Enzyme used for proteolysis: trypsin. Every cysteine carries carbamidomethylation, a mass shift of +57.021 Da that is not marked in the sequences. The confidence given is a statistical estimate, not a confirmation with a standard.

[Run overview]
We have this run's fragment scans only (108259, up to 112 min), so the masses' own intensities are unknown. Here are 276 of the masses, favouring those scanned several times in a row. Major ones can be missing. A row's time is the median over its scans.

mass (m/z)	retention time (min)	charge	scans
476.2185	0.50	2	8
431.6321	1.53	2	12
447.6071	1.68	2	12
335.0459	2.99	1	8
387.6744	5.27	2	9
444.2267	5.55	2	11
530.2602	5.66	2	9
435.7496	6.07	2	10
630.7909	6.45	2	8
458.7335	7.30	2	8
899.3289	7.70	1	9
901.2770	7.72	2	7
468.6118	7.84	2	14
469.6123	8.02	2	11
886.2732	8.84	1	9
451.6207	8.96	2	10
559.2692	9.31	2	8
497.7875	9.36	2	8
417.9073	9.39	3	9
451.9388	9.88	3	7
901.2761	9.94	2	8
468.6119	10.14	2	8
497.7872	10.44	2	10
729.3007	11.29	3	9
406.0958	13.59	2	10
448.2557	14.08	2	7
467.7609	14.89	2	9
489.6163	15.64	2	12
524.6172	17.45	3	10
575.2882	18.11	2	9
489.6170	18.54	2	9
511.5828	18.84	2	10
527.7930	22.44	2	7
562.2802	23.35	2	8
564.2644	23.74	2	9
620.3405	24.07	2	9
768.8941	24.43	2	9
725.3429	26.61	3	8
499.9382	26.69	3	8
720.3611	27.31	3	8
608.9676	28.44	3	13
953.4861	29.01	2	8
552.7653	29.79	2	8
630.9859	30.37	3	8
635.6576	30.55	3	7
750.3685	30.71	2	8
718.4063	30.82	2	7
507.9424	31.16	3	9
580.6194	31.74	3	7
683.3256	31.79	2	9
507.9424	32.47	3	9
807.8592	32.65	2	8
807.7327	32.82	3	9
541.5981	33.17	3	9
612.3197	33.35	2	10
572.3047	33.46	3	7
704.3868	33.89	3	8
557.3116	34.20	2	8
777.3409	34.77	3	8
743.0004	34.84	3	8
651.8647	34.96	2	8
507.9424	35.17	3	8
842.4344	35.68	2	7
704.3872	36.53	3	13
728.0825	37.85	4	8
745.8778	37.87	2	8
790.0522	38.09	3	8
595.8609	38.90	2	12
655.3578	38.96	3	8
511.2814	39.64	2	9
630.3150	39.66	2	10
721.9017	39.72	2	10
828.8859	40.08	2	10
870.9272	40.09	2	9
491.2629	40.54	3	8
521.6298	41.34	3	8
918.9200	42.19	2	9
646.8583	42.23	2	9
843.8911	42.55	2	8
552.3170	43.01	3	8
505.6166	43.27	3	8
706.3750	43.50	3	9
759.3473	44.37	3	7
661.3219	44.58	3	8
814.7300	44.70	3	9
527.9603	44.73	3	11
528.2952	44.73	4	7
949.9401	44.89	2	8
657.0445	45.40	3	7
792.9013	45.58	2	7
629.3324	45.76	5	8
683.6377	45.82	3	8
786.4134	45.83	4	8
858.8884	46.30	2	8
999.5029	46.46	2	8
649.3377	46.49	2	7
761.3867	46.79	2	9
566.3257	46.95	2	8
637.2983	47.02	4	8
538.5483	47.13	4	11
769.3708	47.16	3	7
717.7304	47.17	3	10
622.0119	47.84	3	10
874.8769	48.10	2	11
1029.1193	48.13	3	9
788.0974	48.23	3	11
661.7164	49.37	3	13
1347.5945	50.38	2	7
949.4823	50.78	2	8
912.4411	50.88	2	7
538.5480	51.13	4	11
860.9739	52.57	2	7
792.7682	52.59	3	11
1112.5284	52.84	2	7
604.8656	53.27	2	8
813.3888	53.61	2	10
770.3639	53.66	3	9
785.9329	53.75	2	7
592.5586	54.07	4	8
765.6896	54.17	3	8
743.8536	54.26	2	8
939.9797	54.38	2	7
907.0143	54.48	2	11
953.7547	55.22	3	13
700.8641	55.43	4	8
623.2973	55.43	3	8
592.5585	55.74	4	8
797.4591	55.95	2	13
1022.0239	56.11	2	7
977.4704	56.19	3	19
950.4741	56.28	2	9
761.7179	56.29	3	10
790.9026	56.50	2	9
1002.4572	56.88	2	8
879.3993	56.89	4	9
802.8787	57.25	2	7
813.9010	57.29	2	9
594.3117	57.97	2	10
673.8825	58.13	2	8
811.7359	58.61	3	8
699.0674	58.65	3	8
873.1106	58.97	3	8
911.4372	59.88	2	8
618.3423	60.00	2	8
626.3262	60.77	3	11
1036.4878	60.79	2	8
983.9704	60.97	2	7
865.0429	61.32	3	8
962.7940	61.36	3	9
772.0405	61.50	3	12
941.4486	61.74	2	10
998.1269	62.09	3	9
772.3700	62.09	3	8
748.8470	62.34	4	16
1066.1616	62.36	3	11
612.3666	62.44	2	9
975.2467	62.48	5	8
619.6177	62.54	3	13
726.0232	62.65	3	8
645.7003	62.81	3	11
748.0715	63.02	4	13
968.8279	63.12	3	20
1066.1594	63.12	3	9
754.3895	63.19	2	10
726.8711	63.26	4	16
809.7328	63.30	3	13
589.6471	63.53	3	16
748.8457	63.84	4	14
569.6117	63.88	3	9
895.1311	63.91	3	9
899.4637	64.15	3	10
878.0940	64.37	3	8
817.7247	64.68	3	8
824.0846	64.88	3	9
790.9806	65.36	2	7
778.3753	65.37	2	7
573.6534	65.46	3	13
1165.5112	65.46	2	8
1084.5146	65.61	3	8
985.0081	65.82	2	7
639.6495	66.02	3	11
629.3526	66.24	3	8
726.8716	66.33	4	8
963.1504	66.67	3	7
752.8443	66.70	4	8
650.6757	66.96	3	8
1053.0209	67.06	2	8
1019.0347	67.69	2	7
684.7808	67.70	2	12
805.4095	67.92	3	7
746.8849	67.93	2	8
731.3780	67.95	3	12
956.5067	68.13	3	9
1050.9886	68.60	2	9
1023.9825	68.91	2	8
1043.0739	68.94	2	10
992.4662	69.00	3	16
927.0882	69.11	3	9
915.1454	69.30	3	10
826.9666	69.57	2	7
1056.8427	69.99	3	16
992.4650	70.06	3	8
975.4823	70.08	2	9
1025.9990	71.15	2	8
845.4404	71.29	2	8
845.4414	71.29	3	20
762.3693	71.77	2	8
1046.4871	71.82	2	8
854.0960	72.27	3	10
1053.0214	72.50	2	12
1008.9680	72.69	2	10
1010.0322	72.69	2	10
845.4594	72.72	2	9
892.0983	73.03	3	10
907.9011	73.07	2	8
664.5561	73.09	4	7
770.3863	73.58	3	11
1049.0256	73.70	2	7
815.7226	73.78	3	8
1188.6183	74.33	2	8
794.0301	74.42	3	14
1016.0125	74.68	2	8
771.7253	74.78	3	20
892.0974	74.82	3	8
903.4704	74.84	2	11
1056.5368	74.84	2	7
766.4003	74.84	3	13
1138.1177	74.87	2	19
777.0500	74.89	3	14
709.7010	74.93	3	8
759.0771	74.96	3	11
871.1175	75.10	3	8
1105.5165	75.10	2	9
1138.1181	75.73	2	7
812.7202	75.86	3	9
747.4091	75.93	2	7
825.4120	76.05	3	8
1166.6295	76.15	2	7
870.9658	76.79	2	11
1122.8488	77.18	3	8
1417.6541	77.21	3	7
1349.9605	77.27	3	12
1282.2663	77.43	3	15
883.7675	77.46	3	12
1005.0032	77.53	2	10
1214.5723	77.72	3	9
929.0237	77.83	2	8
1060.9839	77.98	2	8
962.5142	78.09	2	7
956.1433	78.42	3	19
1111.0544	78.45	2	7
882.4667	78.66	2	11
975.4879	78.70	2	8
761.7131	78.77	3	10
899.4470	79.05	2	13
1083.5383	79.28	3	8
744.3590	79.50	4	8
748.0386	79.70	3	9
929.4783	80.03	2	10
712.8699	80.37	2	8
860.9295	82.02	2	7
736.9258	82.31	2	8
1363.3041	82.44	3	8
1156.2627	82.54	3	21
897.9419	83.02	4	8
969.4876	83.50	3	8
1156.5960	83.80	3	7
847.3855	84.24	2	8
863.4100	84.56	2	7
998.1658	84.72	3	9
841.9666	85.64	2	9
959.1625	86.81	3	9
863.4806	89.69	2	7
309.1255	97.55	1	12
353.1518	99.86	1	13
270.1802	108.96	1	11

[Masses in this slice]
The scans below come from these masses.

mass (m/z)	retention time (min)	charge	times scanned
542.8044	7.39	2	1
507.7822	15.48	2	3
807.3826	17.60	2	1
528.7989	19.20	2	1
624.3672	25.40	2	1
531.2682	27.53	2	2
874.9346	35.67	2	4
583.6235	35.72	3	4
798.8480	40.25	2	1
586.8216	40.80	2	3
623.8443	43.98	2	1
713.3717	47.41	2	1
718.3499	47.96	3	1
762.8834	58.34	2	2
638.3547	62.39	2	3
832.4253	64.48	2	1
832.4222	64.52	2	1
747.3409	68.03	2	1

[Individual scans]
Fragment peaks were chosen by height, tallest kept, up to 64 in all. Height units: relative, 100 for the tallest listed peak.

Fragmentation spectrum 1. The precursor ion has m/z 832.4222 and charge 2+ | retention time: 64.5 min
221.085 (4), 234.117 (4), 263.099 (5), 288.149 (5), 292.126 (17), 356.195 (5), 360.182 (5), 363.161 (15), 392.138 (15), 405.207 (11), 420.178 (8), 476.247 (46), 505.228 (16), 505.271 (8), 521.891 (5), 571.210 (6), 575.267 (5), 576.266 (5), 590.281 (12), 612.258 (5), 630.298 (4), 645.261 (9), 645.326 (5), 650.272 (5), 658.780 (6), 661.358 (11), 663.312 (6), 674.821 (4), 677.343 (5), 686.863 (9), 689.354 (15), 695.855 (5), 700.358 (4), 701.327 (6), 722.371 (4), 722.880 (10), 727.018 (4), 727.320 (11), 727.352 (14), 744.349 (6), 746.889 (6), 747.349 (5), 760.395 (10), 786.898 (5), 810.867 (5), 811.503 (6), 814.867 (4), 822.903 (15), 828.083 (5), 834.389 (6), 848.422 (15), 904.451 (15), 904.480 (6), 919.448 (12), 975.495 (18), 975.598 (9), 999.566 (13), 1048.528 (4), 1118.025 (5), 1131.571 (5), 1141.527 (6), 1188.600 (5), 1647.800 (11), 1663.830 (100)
Interpretation: GYAIAGGVAGAIENCLK (high)
Annotated peaks: parent = 1663.830, b5 = 476.247, y9 = 975.495, b3 = 292.126, y8 = 904.451, b8 = 689.354, b7 = 590.281, a8 = 661.358, b4 = 405.207, b9 = 760.395, y14++ = 686.863, y5 = 663.312, y11 = 1131.571, y12 = 1188.600, y15++ = 722.371

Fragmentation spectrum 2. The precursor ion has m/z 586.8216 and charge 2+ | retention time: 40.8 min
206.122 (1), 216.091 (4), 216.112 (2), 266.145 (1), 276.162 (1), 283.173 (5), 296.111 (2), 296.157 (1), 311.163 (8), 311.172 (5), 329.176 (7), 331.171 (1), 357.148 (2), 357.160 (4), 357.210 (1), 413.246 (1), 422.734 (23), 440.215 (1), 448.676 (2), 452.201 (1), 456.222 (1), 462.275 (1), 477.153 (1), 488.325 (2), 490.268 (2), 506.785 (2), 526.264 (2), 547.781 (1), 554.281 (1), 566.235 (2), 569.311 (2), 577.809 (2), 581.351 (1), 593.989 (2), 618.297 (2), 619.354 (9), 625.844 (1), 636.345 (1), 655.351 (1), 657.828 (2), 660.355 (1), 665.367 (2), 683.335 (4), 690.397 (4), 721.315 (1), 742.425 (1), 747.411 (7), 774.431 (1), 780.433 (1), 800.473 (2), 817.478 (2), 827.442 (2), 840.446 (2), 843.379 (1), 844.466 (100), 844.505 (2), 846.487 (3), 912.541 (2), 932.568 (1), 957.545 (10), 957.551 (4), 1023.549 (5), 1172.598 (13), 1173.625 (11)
Interpretation: NTLPGAMVLTR (high)
Annotated peaks: y8 = 844.466, y8++ = 422.734, y5 = 619.354, b3 = 329.176, y7 = 747.411, b3-H2O = 311.172, y6 = 690.397, y9 = 957.551, y4 = 488.325, internal-PGAMVL = 569.311, y8-NH3 = 827.442, parent-H2O++ = 577.809, internal-PGAMV = 456.222, b6 = 554.281, y2 = 276.162

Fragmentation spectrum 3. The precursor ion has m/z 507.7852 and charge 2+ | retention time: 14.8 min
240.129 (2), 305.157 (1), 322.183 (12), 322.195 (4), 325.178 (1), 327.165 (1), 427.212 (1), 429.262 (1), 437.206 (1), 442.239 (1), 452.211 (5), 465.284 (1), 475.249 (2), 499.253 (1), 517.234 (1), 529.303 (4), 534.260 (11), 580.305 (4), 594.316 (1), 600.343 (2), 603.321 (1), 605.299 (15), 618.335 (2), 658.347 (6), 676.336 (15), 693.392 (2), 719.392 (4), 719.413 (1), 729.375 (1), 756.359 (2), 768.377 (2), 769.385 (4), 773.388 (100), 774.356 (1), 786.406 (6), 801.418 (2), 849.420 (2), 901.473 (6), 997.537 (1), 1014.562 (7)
Interpretation: LKPAAPDFR (high)
Annotated peaks: y7 = 773.388, y6 = 676.336, y5 = 605.299, y2 = 322.183, y4 = 534.260, parent = 1014.562, y8 = 901.473, internal-PAAPD = 452.211, y7-NH3 = 756.359, internal-PAA = 240.129, b7 = 693.392, y4-NH3 = 517.234, y3 = 437.206, y8-H2O++ = 442.239, y2-NH3 = 305.157

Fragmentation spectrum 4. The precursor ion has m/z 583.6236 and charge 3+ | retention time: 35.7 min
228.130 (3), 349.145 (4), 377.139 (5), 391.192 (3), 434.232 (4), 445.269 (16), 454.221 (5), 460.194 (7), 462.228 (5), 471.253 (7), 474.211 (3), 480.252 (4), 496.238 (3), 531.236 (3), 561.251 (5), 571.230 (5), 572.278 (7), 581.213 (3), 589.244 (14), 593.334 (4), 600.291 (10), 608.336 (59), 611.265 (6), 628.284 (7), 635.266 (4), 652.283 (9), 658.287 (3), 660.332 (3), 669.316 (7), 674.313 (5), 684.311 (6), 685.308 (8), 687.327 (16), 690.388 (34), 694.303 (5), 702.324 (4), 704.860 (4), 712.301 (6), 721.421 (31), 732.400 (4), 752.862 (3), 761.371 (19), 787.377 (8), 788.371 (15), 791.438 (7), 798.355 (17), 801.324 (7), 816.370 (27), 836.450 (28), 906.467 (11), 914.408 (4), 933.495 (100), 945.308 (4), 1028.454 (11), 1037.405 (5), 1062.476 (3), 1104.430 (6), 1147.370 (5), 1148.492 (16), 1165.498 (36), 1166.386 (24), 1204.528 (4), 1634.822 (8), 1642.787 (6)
Interpretation: NLDKESEPDIYNAIK (high)
Annotated peaks: y8 = 933.495, y5 = 608.336, y6 = 721.421, y7 = 836.450, b7 = 816.370, y13++ = 761.371, b7-H2O = 798.355, y4 = 445.269, b6 = 687.327, a7 = 788.371, b9 = 1028.454, b5 = 600.291, y14 = 1634.822, b6-H2O = 669.316, b4 = 471.253, internal-PDIYNA = 674.313, b2 = 228.130, y13-NH3++ = 752.862

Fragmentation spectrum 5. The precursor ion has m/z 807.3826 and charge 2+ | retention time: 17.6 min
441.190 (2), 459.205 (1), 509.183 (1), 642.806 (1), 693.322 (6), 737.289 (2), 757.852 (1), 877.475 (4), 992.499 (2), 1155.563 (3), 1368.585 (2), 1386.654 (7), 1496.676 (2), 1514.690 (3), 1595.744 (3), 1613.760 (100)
Interpretation: VETEYDPYKNEVK (high)
Annotated peaks: parent = 1613.760, y11++ = 693.322, y7 = 877.475, y12 = 1514.690, y9 = 1155.563, b6 = 737.289, b11 = 1368.585, b4-H2O = 441.190, y8 = 992.499, y12-H2O = 1496.676, b4 = 459.205, y10++ = 642.806, internal-TEYD = 509.183, y12++ = 757.852

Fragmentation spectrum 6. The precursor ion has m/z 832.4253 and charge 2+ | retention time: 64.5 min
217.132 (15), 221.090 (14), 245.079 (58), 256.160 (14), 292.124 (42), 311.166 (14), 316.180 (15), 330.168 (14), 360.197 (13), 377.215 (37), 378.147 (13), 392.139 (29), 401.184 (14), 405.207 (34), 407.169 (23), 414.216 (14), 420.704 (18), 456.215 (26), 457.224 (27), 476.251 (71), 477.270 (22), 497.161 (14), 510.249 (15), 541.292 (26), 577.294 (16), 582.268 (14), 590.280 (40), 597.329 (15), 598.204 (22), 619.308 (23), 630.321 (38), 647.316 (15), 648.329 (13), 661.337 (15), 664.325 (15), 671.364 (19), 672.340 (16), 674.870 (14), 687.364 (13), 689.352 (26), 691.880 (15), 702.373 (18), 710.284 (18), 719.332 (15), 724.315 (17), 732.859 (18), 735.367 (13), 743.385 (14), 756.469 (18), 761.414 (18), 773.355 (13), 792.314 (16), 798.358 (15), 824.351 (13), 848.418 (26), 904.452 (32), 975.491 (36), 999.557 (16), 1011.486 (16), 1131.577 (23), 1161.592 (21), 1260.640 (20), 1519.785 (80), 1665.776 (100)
The same precursor as scan 1 and at about the same time. Shared peaks include scan 1's b3, b4, b5, b7, b8, y8, y9 and y11.
Interpretation: GYAIAGGVAGAIENCLK (fairly high)
Annotated peaks: b5 = 476.251, b3 = 292.124, b7 = 590.280, y13++ = 630.321, a4 = 377.215, y9 = 975.491, b4 = 405.207, y8 = 904.452, b8 = 689.352, y11 = 1131.577, b8-H2O = 671.364, b2 = 221.090

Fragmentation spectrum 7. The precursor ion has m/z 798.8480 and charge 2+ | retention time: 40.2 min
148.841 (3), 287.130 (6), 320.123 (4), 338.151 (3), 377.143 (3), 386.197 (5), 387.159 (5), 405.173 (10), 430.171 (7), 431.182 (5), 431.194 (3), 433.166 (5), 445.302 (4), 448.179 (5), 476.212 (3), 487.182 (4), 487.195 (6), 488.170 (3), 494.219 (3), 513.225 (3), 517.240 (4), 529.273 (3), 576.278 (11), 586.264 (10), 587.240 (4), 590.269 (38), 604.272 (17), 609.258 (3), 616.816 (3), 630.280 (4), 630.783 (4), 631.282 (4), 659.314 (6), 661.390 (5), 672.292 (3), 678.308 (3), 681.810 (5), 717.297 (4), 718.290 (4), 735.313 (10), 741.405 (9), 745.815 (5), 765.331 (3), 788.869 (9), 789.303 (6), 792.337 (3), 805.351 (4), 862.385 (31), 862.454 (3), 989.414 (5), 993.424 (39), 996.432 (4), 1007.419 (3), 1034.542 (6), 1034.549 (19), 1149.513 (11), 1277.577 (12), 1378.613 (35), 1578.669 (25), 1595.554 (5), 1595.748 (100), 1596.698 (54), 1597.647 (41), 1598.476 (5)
Interpretation: SMTQGVMGNTPWCK (high)
Annotated peaks: y8 = 993.424, y4 = 590.269, y12 = 1378.613, y7 = 862.385, b6 = 604.272, y11 = 1277.577, a6 = 576.278, y10 = 1149.513, b7 = 735.313, b6-H2O = 586.264, b4-H2O = 430.171, b5-H2O = 487.195, b4 = 448.179, b10-H2O = 989.414, y11-NH3++ M+1 = 631.282, y6 = 805.351, y11-NH3++ = 630.783, b3 = 320.123, b7-NH3 = 718.290, b6-NH3 = 587.240, b7-H2O = 717.297, y11-H2O++ = 630.280, b8 = 792.337, b10 = 1007.419, b5-NH3 = 488.170

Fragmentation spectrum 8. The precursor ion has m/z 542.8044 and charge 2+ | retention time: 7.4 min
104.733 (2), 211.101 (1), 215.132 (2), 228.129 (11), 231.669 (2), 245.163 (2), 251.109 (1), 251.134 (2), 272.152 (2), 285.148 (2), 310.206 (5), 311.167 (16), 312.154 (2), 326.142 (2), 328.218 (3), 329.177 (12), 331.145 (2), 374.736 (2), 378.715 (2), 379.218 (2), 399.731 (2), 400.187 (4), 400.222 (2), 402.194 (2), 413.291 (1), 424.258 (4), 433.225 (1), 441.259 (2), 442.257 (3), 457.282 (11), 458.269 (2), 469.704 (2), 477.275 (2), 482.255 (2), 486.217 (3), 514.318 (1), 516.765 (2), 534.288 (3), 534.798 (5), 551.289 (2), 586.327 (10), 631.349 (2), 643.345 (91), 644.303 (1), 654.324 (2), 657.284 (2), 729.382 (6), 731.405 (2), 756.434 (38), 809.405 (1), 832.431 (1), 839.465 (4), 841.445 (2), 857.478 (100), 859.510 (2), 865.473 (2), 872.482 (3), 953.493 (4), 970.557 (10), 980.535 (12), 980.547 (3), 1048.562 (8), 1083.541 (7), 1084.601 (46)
Interpretation: NITLGEGRPK (medium) / NITIGEGRPK (very low)
The I/L forms fit the peaks equally well.
Annotated peaks for the leading candidate: y8 = 857.478, y6 = 643.345, parent = 1084.601, y7 = 756.434, b3-H2O = 311.167, b3 = 329.177, y4 = 457.282, b2 = 228.129, y5 = 586.327, y9 = 970.557, internal-GEGR = 400.187, y8-H2O = 839.465, b4-H2O = 424.258, internal-ITL = 328.218, b4 = 442.257, parent-NH3++ = 534.288, b8 = 841.445, y5-NH3++ = 285.148, b3-NH3 = 312.154, b5-NH3 = 482.255, y7++ = 378.715, y9-NH3++ = 477.275

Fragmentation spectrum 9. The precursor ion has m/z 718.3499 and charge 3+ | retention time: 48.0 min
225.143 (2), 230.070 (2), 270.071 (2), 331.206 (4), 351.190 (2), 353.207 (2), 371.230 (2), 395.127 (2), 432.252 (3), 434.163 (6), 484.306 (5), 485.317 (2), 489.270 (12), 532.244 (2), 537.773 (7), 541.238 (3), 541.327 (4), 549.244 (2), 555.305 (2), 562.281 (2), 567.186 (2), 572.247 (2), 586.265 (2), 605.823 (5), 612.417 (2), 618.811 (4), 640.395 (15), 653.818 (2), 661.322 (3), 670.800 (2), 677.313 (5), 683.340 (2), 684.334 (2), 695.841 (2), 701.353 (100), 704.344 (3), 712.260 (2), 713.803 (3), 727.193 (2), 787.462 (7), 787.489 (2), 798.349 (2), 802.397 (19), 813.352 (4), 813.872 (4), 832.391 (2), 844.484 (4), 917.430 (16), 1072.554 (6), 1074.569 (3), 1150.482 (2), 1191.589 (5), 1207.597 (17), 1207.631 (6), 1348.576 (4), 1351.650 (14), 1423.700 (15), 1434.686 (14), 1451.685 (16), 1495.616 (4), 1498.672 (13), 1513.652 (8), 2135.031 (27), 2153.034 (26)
Interpretation: LKELGVFGNDYDTPDGTGVR (high)
Annotated peaks: y7 = 701.353, parent = 2153.034, y8 = 802.397, y9 = 917.430, b6 = 640.395, b13-H2O = 1434.686, b12 = 1351.650, y5 = 489.270, y14 = 1513.652, b7 = 787.462, internal-FGND = 434.163, b4 = 484.306, b11++ = 618.811, y13-H2O = 1348.576, y14-H2O = 1495.616, y3 = 331.206, b5 = 541.327, b8 = 844.484, y4 = 432.252, y15-NH3++ = 798.349, b3 = 371.230, y7-H2O = 683.340, y10-NH3++ = 532.244, y7-NH3 = 684.334

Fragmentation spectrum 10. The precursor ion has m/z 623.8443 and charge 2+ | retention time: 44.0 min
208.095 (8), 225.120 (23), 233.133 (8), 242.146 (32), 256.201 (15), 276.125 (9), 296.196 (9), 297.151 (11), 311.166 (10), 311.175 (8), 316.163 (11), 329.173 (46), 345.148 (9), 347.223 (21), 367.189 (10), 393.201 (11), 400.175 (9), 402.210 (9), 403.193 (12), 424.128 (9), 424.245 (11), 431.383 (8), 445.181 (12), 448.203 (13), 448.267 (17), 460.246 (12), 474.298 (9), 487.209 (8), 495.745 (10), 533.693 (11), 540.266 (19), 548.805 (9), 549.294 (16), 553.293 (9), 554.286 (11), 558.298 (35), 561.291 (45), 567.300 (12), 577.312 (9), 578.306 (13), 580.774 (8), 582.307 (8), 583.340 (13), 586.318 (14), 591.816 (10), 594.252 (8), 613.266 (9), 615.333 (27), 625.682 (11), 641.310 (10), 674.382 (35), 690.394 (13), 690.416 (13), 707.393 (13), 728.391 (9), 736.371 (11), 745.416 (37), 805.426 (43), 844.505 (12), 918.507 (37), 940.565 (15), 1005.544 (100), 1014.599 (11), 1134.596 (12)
Interpretation: LQSLDLETISK (high)
Annotated peaks: y9 = 1005.544, b3 = 329.173, y7 = 805.426, y8 = 918.507, y10-H2O++ = 558.298, b2 = 242.146, parent-NH3++ = 615.333, b2-NH3 = 225.120, y3 = 347.223, b5-NH3 = 540.266, y4 = 448.267, y6 = 690.394, y10++ = 567.300, b4-H2O = 424.245, y5 = 577.312, b3-H2O = 311.175

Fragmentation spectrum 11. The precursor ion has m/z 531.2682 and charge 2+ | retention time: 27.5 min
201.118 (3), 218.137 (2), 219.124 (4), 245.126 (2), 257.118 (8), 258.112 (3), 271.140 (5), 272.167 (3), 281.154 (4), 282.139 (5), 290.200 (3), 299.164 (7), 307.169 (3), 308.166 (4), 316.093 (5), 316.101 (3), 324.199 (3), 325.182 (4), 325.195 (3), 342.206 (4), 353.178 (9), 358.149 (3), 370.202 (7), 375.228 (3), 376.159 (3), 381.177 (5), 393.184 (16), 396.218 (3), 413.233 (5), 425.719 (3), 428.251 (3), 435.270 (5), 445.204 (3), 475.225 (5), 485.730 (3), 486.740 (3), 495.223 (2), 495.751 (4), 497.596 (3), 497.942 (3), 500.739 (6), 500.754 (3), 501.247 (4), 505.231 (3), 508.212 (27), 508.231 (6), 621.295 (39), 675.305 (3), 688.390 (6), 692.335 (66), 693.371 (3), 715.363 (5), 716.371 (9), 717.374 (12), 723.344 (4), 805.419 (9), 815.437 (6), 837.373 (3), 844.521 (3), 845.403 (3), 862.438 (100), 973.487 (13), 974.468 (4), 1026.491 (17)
Interpretation: AQGLALDMSR (high)
Annotated peaks: y8 = 862.438, y6 = 692.335, y5 = 621.295, y4 = 508.212, y3 = 393.184, b4-NH3 = 353.178, y7 = 805.419, b3 = 257.118, b4 = 370.202, internal-LALD = 413.233, y9++ = 495.751, y6-NH3 = 675.305, y9-H2O++ = 486.740, y3-NH3 = 376.159, y8-NH3 = 845.403, y2-NH3 = 245.126

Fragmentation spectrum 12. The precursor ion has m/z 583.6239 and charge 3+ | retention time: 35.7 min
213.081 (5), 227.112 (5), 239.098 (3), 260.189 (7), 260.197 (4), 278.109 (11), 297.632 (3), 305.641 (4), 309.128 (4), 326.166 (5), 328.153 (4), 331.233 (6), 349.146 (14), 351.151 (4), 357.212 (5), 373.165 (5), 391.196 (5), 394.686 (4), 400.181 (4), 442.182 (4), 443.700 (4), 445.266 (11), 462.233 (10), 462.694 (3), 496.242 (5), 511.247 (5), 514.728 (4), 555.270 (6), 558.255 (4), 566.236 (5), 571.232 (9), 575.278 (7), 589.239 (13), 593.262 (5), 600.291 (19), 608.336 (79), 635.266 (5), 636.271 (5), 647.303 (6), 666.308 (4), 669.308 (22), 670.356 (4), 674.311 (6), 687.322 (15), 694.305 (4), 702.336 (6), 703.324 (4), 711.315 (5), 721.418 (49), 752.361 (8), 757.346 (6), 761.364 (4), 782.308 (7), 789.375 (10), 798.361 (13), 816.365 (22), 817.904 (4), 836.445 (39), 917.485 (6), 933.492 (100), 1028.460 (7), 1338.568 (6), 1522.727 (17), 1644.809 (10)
The same precursor as scan 4 and at about the same time. The peaks in common include that scan's b7, b9, y4, y5, y6, y7, y8 and y13++.
Interpretation: NLDKESEPDIYNAIK (high)
Annotated peaks: y8 = 933.492, y5 = 608.336, y6 = 721.418, y7 = 836.445, b7 = 816.365, b6-H2O = 669.308, b5 = 600.291, b6 = 687.322, internal-YNA = 349.146, b7-H2O = 798.361, y4 = 445.266, internal-YN = 278.109, internal-IYNA = 462.233, y13-H2O++ = 752.361, b9 = 1028.460, y10++ = 575.278, y3 = 331.233, internal-PDIYNA = 674.311, internal-IYN = 391.196, internal-LDK = 357.212, internal-PDI = 326.166, b7-NH3++ = 400.181, y13++ = 761.364, y2 = 260.197, b9++ = 514.728, y14++ = 817.904

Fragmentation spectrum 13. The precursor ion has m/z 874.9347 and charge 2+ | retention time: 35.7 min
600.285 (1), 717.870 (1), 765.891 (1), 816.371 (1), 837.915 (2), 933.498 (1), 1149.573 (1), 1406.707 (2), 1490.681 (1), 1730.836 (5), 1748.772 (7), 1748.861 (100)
Interpretation: NLDKESEPDIYNAIK (low)
Annotated peaks: parent = 1748.861, y12 = 1406.707, y8 = 933.498, y10 = 1149.573, b7 = 816.371

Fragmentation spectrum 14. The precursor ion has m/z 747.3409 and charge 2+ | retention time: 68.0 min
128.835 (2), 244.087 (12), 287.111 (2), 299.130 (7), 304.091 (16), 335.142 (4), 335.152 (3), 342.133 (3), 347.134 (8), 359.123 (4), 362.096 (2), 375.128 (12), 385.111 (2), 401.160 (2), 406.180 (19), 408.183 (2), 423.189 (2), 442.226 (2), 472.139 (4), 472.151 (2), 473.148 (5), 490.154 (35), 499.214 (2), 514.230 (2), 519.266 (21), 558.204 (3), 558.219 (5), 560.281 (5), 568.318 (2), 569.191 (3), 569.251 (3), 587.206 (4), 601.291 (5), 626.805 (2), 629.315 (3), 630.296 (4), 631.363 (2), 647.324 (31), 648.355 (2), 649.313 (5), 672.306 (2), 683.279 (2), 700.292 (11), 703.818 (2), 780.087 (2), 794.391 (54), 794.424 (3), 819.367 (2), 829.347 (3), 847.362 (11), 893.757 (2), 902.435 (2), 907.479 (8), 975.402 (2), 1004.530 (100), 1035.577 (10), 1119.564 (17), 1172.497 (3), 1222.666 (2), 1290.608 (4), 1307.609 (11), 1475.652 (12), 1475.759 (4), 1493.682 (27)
Interpretation: DAGMDPIFQLACR (high)
Annotated peaks: y8 = 1004.530, y6 = 794.391, b5 = 490.154, y5 = 647.324, parent = 1493.682, y4 = 519.266, y3 = 406.180, y9 = 1119.564, b3 = 244.087, b4 = 375.128, y11 = 1307.609, b8 = 847.362, b7 = 700.292, a4 = 347.134, y7 = 907.479, y9++ = 560.281, b6 = 587.206, y11-NH3 = 1290.608, y5-NH3 = 630.296, b8-H2O = 829.347, b6-H2O = 569.191, y2 = 335.152, a8 = 819.367, b5-H2O = 472.151, b9 = 975.402

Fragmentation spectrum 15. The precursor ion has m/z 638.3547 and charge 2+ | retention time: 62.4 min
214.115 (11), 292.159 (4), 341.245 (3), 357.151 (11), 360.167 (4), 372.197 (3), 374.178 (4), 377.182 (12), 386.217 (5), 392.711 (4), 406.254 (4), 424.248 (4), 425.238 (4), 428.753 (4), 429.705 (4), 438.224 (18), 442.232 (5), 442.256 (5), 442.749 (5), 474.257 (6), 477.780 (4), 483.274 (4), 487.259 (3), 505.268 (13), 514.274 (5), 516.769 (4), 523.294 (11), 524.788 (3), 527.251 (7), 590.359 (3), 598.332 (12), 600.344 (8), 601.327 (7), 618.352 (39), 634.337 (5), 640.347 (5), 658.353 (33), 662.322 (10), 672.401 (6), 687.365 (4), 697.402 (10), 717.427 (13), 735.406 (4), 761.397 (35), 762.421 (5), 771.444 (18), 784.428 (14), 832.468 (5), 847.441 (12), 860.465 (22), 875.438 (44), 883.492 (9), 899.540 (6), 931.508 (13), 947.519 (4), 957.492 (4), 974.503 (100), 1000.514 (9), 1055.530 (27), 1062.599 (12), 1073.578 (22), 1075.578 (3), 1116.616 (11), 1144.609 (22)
Interpretation: NVYKLPCVVAI (high)
Annotated peaks: b8 = 974.503, b7 = 875.438, b5 = 618.352, y6 = 658.353, b10 = 1144.609, b9 = 1073.578, y7 = 771.444, b7++ = 438.224, b4 = 505.268, b3 = 377.182, y9 = 1062.599, a7 = 847.441, b2 = 214.115, a10 = 1116.616, y9-NH3++ = 523.294, b6-H2O = 697.402, b5-H2O = 600.344, b5-NH3 = 601.327, y8 = 899.540, b7-NH3++ = 429.705, b8-NH3 = 957.492, b4-H2O = 487.259, a5 = 590.359

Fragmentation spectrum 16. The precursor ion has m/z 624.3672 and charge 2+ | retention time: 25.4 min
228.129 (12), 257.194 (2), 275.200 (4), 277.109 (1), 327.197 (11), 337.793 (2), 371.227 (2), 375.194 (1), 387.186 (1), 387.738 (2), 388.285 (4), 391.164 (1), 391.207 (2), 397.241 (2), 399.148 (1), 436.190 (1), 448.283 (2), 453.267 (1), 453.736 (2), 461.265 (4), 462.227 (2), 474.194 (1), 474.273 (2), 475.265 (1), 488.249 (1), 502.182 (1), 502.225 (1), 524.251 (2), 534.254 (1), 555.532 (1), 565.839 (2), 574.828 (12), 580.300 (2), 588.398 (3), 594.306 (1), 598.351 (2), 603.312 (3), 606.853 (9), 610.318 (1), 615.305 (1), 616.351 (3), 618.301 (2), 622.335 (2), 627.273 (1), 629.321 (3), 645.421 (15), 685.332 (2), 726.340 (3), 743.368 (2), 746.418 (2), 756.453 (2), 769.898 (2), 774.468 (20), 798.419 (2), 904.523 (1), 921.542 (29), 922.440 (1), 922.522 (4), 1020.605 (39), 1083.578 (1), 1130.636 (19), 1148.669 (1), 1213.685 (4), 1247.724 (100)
Interpretation: VQVFEGTVLKK (high)
Annotated peaks: parent = 1247.724, y9 = 1020.605, y8 = 921.542, y7 = 774.468, y10-H2O = 1130.636, y6 = 645.421, b2 = 228.129, y10++ = 574.828, b3 = 327.197, y3 = 388.285, y8++ = 461.265, b5 = 603.312, y5 = 588.398, y7++ = 387.738, internal-GTVL = 371.227, b4 = 474.273, b7-H2O = 743.368, y10-H2O++ = 565.839, y2-H2O = 257.194, y7-H2O = 756.453, y8-NH3 = 904.523, y10 = 1148.669, internal-EGTV = 387.186

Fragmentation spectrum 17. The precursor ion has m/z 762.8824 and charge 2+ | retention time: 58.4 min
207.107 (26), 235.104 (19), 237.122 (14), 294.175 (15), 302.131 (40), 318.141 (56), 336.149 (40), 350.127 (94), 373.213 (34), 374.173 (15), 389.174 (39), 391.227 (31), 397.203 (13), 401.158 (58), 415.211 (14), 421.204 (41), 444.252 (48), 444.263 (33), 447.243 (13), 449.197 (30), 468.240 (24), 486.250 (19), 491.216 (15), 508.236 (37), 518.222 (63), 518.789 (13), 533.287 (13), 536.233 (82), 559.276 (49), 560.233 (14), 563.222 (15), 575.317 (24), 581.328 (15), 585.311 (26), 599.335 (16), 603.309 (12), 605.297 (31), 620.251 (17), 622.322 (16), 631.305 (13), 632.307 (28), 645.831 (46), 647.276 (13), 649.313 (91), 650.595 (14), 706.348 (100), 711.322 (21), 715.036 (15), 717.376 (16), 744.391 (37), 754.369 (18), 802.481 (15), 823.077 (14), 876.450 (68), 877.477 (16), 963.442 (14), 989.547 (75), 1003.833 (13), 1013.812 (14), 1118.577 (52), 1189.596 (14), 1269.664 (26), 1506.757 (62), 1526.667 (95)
Interpretation: AYTAELLGFDAPTR (high)
Annotated peaks: y6 = 706.348, b6 = 649.313, b5 = 536.233, y9 = 989.547, y8 = 876.450, b5-H2O = 518.222, b3-H2O = 318.141, y10 = 1118.577, y5 = 559.276, y4 = 444.252, y12++ = 645.831, b3 = 336.149, internal-TAE = 302.131, b4-H2O = 389.174, a5 = 508.236, b7-H2O = 744.391, y3 = 373.213, a2 = 207.107, b2 = 235.104, parent-NH3++ = 754.369, y11 = 1189.596, b6-H2O = 631.305

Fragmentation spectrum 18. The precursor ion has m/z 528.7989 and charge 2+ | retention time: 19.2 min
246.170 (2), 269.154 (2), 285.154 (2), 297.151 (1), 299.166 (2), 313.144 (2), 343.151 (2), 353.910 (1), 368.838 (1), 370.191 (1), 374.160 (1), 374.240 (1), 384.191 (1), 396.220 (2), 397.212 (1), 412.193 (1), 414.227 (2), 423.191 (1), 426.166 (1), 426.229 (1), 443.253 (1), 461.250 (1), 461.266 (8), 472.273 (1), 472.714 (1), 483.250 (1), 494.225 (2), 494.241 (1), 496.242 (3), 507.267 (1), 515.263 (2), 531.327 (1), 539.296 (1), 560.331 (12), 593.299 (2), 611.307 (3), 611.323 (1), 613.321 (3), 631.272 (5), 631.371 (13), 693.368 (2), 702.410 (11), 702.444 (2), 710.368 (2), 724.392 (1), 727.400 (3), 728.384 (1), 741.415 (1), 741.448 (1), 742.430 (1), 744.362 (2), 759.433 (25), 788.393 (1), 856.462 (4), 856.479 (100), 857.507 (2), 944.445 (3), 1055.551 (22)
Interpretation: SLPGAAVSQVK (high)
Annotated peaks: y9 = 856.479, y8 = 759.433, y6 = 631.371, y5 = 560.331, y7 = 702.410, y4 = 461.266, internal-GAAV = 299.166, internal-PGAAV = 396.220, internal-PGAA = 297.151, y8-H2O = 741.415, y4-H2O = 443.253, internal-PGAAVS = 483.250, y3 = 374.240, b5 = 426.229

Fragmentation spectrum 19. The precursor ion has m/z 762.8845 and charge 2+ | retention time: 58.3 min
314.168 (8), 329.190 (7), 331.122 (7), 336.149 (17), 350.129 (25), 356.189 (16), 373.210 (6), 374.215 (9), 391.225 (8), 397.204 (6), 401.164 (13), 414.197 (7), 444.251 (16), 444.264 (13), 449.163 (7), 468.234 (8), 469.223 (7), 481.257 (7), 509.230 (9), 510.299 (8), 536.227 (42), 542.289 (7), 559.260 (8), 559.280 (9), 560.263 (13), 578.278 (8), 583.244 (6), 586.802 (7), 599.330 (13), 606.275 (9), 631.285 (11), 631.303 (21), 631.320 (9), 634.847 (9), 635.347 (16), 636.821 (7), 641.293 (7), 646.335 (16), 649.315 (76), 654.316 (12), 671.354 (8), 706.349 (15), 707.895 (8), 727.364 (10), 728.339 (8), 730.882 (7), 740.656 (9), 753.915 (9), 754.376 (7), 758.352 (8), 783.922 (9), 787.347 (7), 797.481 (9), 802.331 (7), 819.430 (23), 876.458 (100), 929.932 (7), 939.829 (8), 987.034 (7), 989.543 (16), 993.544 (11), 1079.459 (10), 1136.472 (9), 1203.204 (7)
The same precursor as scan 17 and at about the same time. The peaks in common include that scan's b5, b6, y3, y4, y5, y6, y8 and y9.
Interpretation: AYTAELLGFDAPTR (high)
Annotated peaks: y8 = 876.458, b6 = 649.315, b5 = 536.227, b8 = 819.430, b6-H2O = 631.303, b3 = 336.149, y4 = 444.251, y3-NH3 = 356.189, y9 = 989.543, y6 = 706.349, y13++ = 727.364, y5 = 559.280, internal-AEL = 314.168, y12-H2O++ = 636.821, parent-NH3++ = 754.376, y11-NH3++ = 586.802, y3 = 373.210

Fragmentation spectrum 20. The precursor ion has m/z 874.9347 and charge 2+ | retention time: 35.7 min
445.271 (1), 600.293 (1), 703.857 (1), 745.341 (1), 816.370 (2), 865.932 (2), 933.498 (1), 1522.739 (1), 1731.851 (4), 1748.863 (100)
The same neutral mass as scan 12, in a different charge state and at about the same time. Shared peaks include scan 12's b5, b7, y4 and y8.
Interpretation: NLDKESEPDIYNAIK (fairly high)
Annotated peaks: parent = 1748.863, b7 = 816.370, parent-H2O++ = 865.932, y8 = 933.498, b5 = 600.293, y4 = 445.271, y12++ = 703.857, b13++ = 745.341

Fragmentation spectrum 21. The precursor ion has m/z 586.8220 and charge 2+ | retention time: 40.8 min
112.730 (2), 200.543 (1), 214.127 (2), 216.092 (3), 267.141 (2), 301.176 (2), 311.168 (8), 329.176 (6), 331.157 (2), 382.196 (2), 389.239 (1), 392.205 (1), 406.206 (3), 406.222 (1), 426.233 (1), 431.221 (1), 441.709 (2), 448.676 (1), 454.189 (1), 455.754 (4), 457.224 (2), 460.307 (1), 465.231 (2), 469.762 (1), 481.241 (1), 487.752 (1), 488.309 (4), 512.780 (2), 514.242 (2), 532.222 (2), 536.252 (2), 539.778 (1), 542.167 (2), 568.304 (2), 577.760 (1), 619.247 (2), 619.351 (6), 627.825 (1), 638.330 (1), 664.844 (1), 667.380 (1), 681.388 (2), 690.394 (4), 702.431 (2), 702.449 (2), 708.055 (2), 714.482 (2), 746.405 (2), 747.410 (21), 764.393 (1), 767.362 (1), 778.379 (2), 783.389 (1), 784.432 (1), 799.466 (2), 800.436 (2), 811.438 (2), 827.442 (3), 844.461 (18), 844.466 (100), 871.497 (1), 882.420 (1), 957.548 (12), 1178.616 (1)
Same precursor as scan 2 and at about the same time. Recurring here: that scan's b3, y5, y6, y7, y8 and y9.
Interpretation: NTLPGAMVLTR (high)
Annotated peaks: y8 = 844.466, y7 = 747.410, y9 = 957.548, b3-H2O = 311.168, b3 = 329.176, y5 = 619.351, y4 = 488.309, y6 = 690.394, b2 = 216.092, y8-NH3 = 827.442, y5-H2O++ = 301.176, b8-NH3 = 767.362, b4 = 426.233

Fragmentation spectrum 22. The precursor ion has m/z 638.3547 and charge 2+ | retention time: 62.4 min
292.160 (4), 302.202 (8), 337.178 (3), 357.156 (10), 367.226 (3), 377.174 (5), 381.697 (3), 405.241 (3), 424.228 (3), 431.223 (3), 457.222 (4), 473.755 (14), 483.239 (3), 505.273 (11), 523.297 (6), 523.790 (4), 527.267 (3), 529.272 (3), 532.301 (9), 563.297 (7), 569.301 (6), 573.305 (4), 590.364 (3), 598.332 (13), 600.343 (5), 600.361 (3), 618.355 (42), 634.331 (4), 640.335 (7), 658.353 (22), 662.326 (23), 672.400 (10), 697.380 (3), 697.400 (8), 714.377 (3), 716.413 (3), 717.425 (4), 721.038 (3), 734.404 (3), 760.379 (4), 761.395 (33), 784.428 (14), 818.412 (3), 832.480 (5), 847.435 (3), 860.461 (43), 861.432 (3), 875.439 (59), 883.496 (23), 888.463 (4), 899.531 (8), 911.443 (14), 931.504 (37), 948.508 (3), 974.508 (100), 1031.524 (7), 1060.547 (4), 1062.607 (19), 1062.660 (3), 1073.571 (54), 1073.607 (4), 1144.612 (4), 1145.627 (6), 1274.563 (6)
Same precursor as scan 15 and at about the same time. The peaks in common include scan 15's b5, b7, b8, b9, b10, y6, y8 and y9.
Interpretation: NVYKLPCVVAI (high)
Annotated peaks: b8 = 974.508, b7 = 875.439, b9 = 1073.571, b5 = 618.355, y6 = 658.353, y9 = 1062.607, b4 = 505.273, internal-PCV = 357.156, b6-H2O = 697.400, y8 = 899.531, y3 = 302.202, b3 = 377.174, b5-H2O = 600.343, b10 = 1144.612, a5 = 590.364

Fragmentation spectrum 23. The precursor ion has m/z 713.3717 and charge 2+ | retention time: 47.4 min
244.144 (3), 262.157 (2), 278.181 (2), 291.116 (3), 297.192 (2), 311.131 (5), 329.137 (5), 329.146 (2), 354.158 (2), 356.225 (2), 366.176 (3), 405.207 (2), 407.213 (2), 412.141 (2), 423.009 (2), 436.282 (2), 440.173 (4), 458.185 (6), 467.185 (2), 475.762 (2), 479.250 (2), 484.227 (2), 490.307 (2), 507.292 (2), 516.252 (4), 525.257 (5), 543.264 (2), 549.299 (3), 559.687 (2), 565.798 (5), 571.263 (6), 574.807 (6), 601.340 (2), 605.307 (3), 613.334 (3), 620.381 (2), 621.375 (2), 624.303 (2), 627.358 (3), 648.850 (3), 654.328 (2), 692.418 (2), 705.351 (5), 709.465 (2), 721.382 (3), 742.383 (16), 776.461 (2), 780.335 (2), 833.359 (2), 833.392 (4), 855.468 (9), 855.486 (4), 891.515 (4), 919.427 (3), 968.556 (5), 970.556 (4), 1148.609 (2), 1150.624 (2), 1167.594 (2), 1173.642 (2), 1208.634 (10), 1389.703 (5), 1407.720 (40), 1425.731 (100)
Interpretation: unidentified

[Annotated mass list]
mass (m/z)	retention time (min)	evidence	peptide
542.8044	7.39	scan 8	NITLGEGRPK (I or L uncertain)
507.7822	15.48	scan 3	LKPAAPDFR
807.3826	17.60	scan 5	VETEYDPYKNEVK
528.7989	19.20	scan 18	SLPGAAVSQVK
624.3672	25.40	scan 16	VQVFEGTVLKK
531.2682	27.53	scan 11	AQGLALDMSR
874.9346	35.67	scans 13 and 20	NLDKESEPDIYNAIK
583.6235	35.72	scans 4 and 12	NLDKESEPDIYNAIK
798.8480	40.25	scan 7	SMTQGVMGNTPWCK
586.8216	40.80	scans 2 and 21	NTLPGAMVLTR
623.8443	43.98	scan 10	LQSLDLETISK
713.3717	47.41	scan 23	no label
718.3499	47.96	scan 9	LKELGVFGNDYDTPDGTGVR
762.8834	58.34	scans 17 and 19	AYTAELLGFDAPTR
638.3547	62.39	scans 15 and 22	NVYKLPCVVAI
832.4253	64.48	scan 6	GYAIAGGVAGAIENCLK
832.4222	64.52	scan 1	GYAIAGGVAGAIENCLK
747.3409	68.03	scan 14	DAGMDPIFQLACR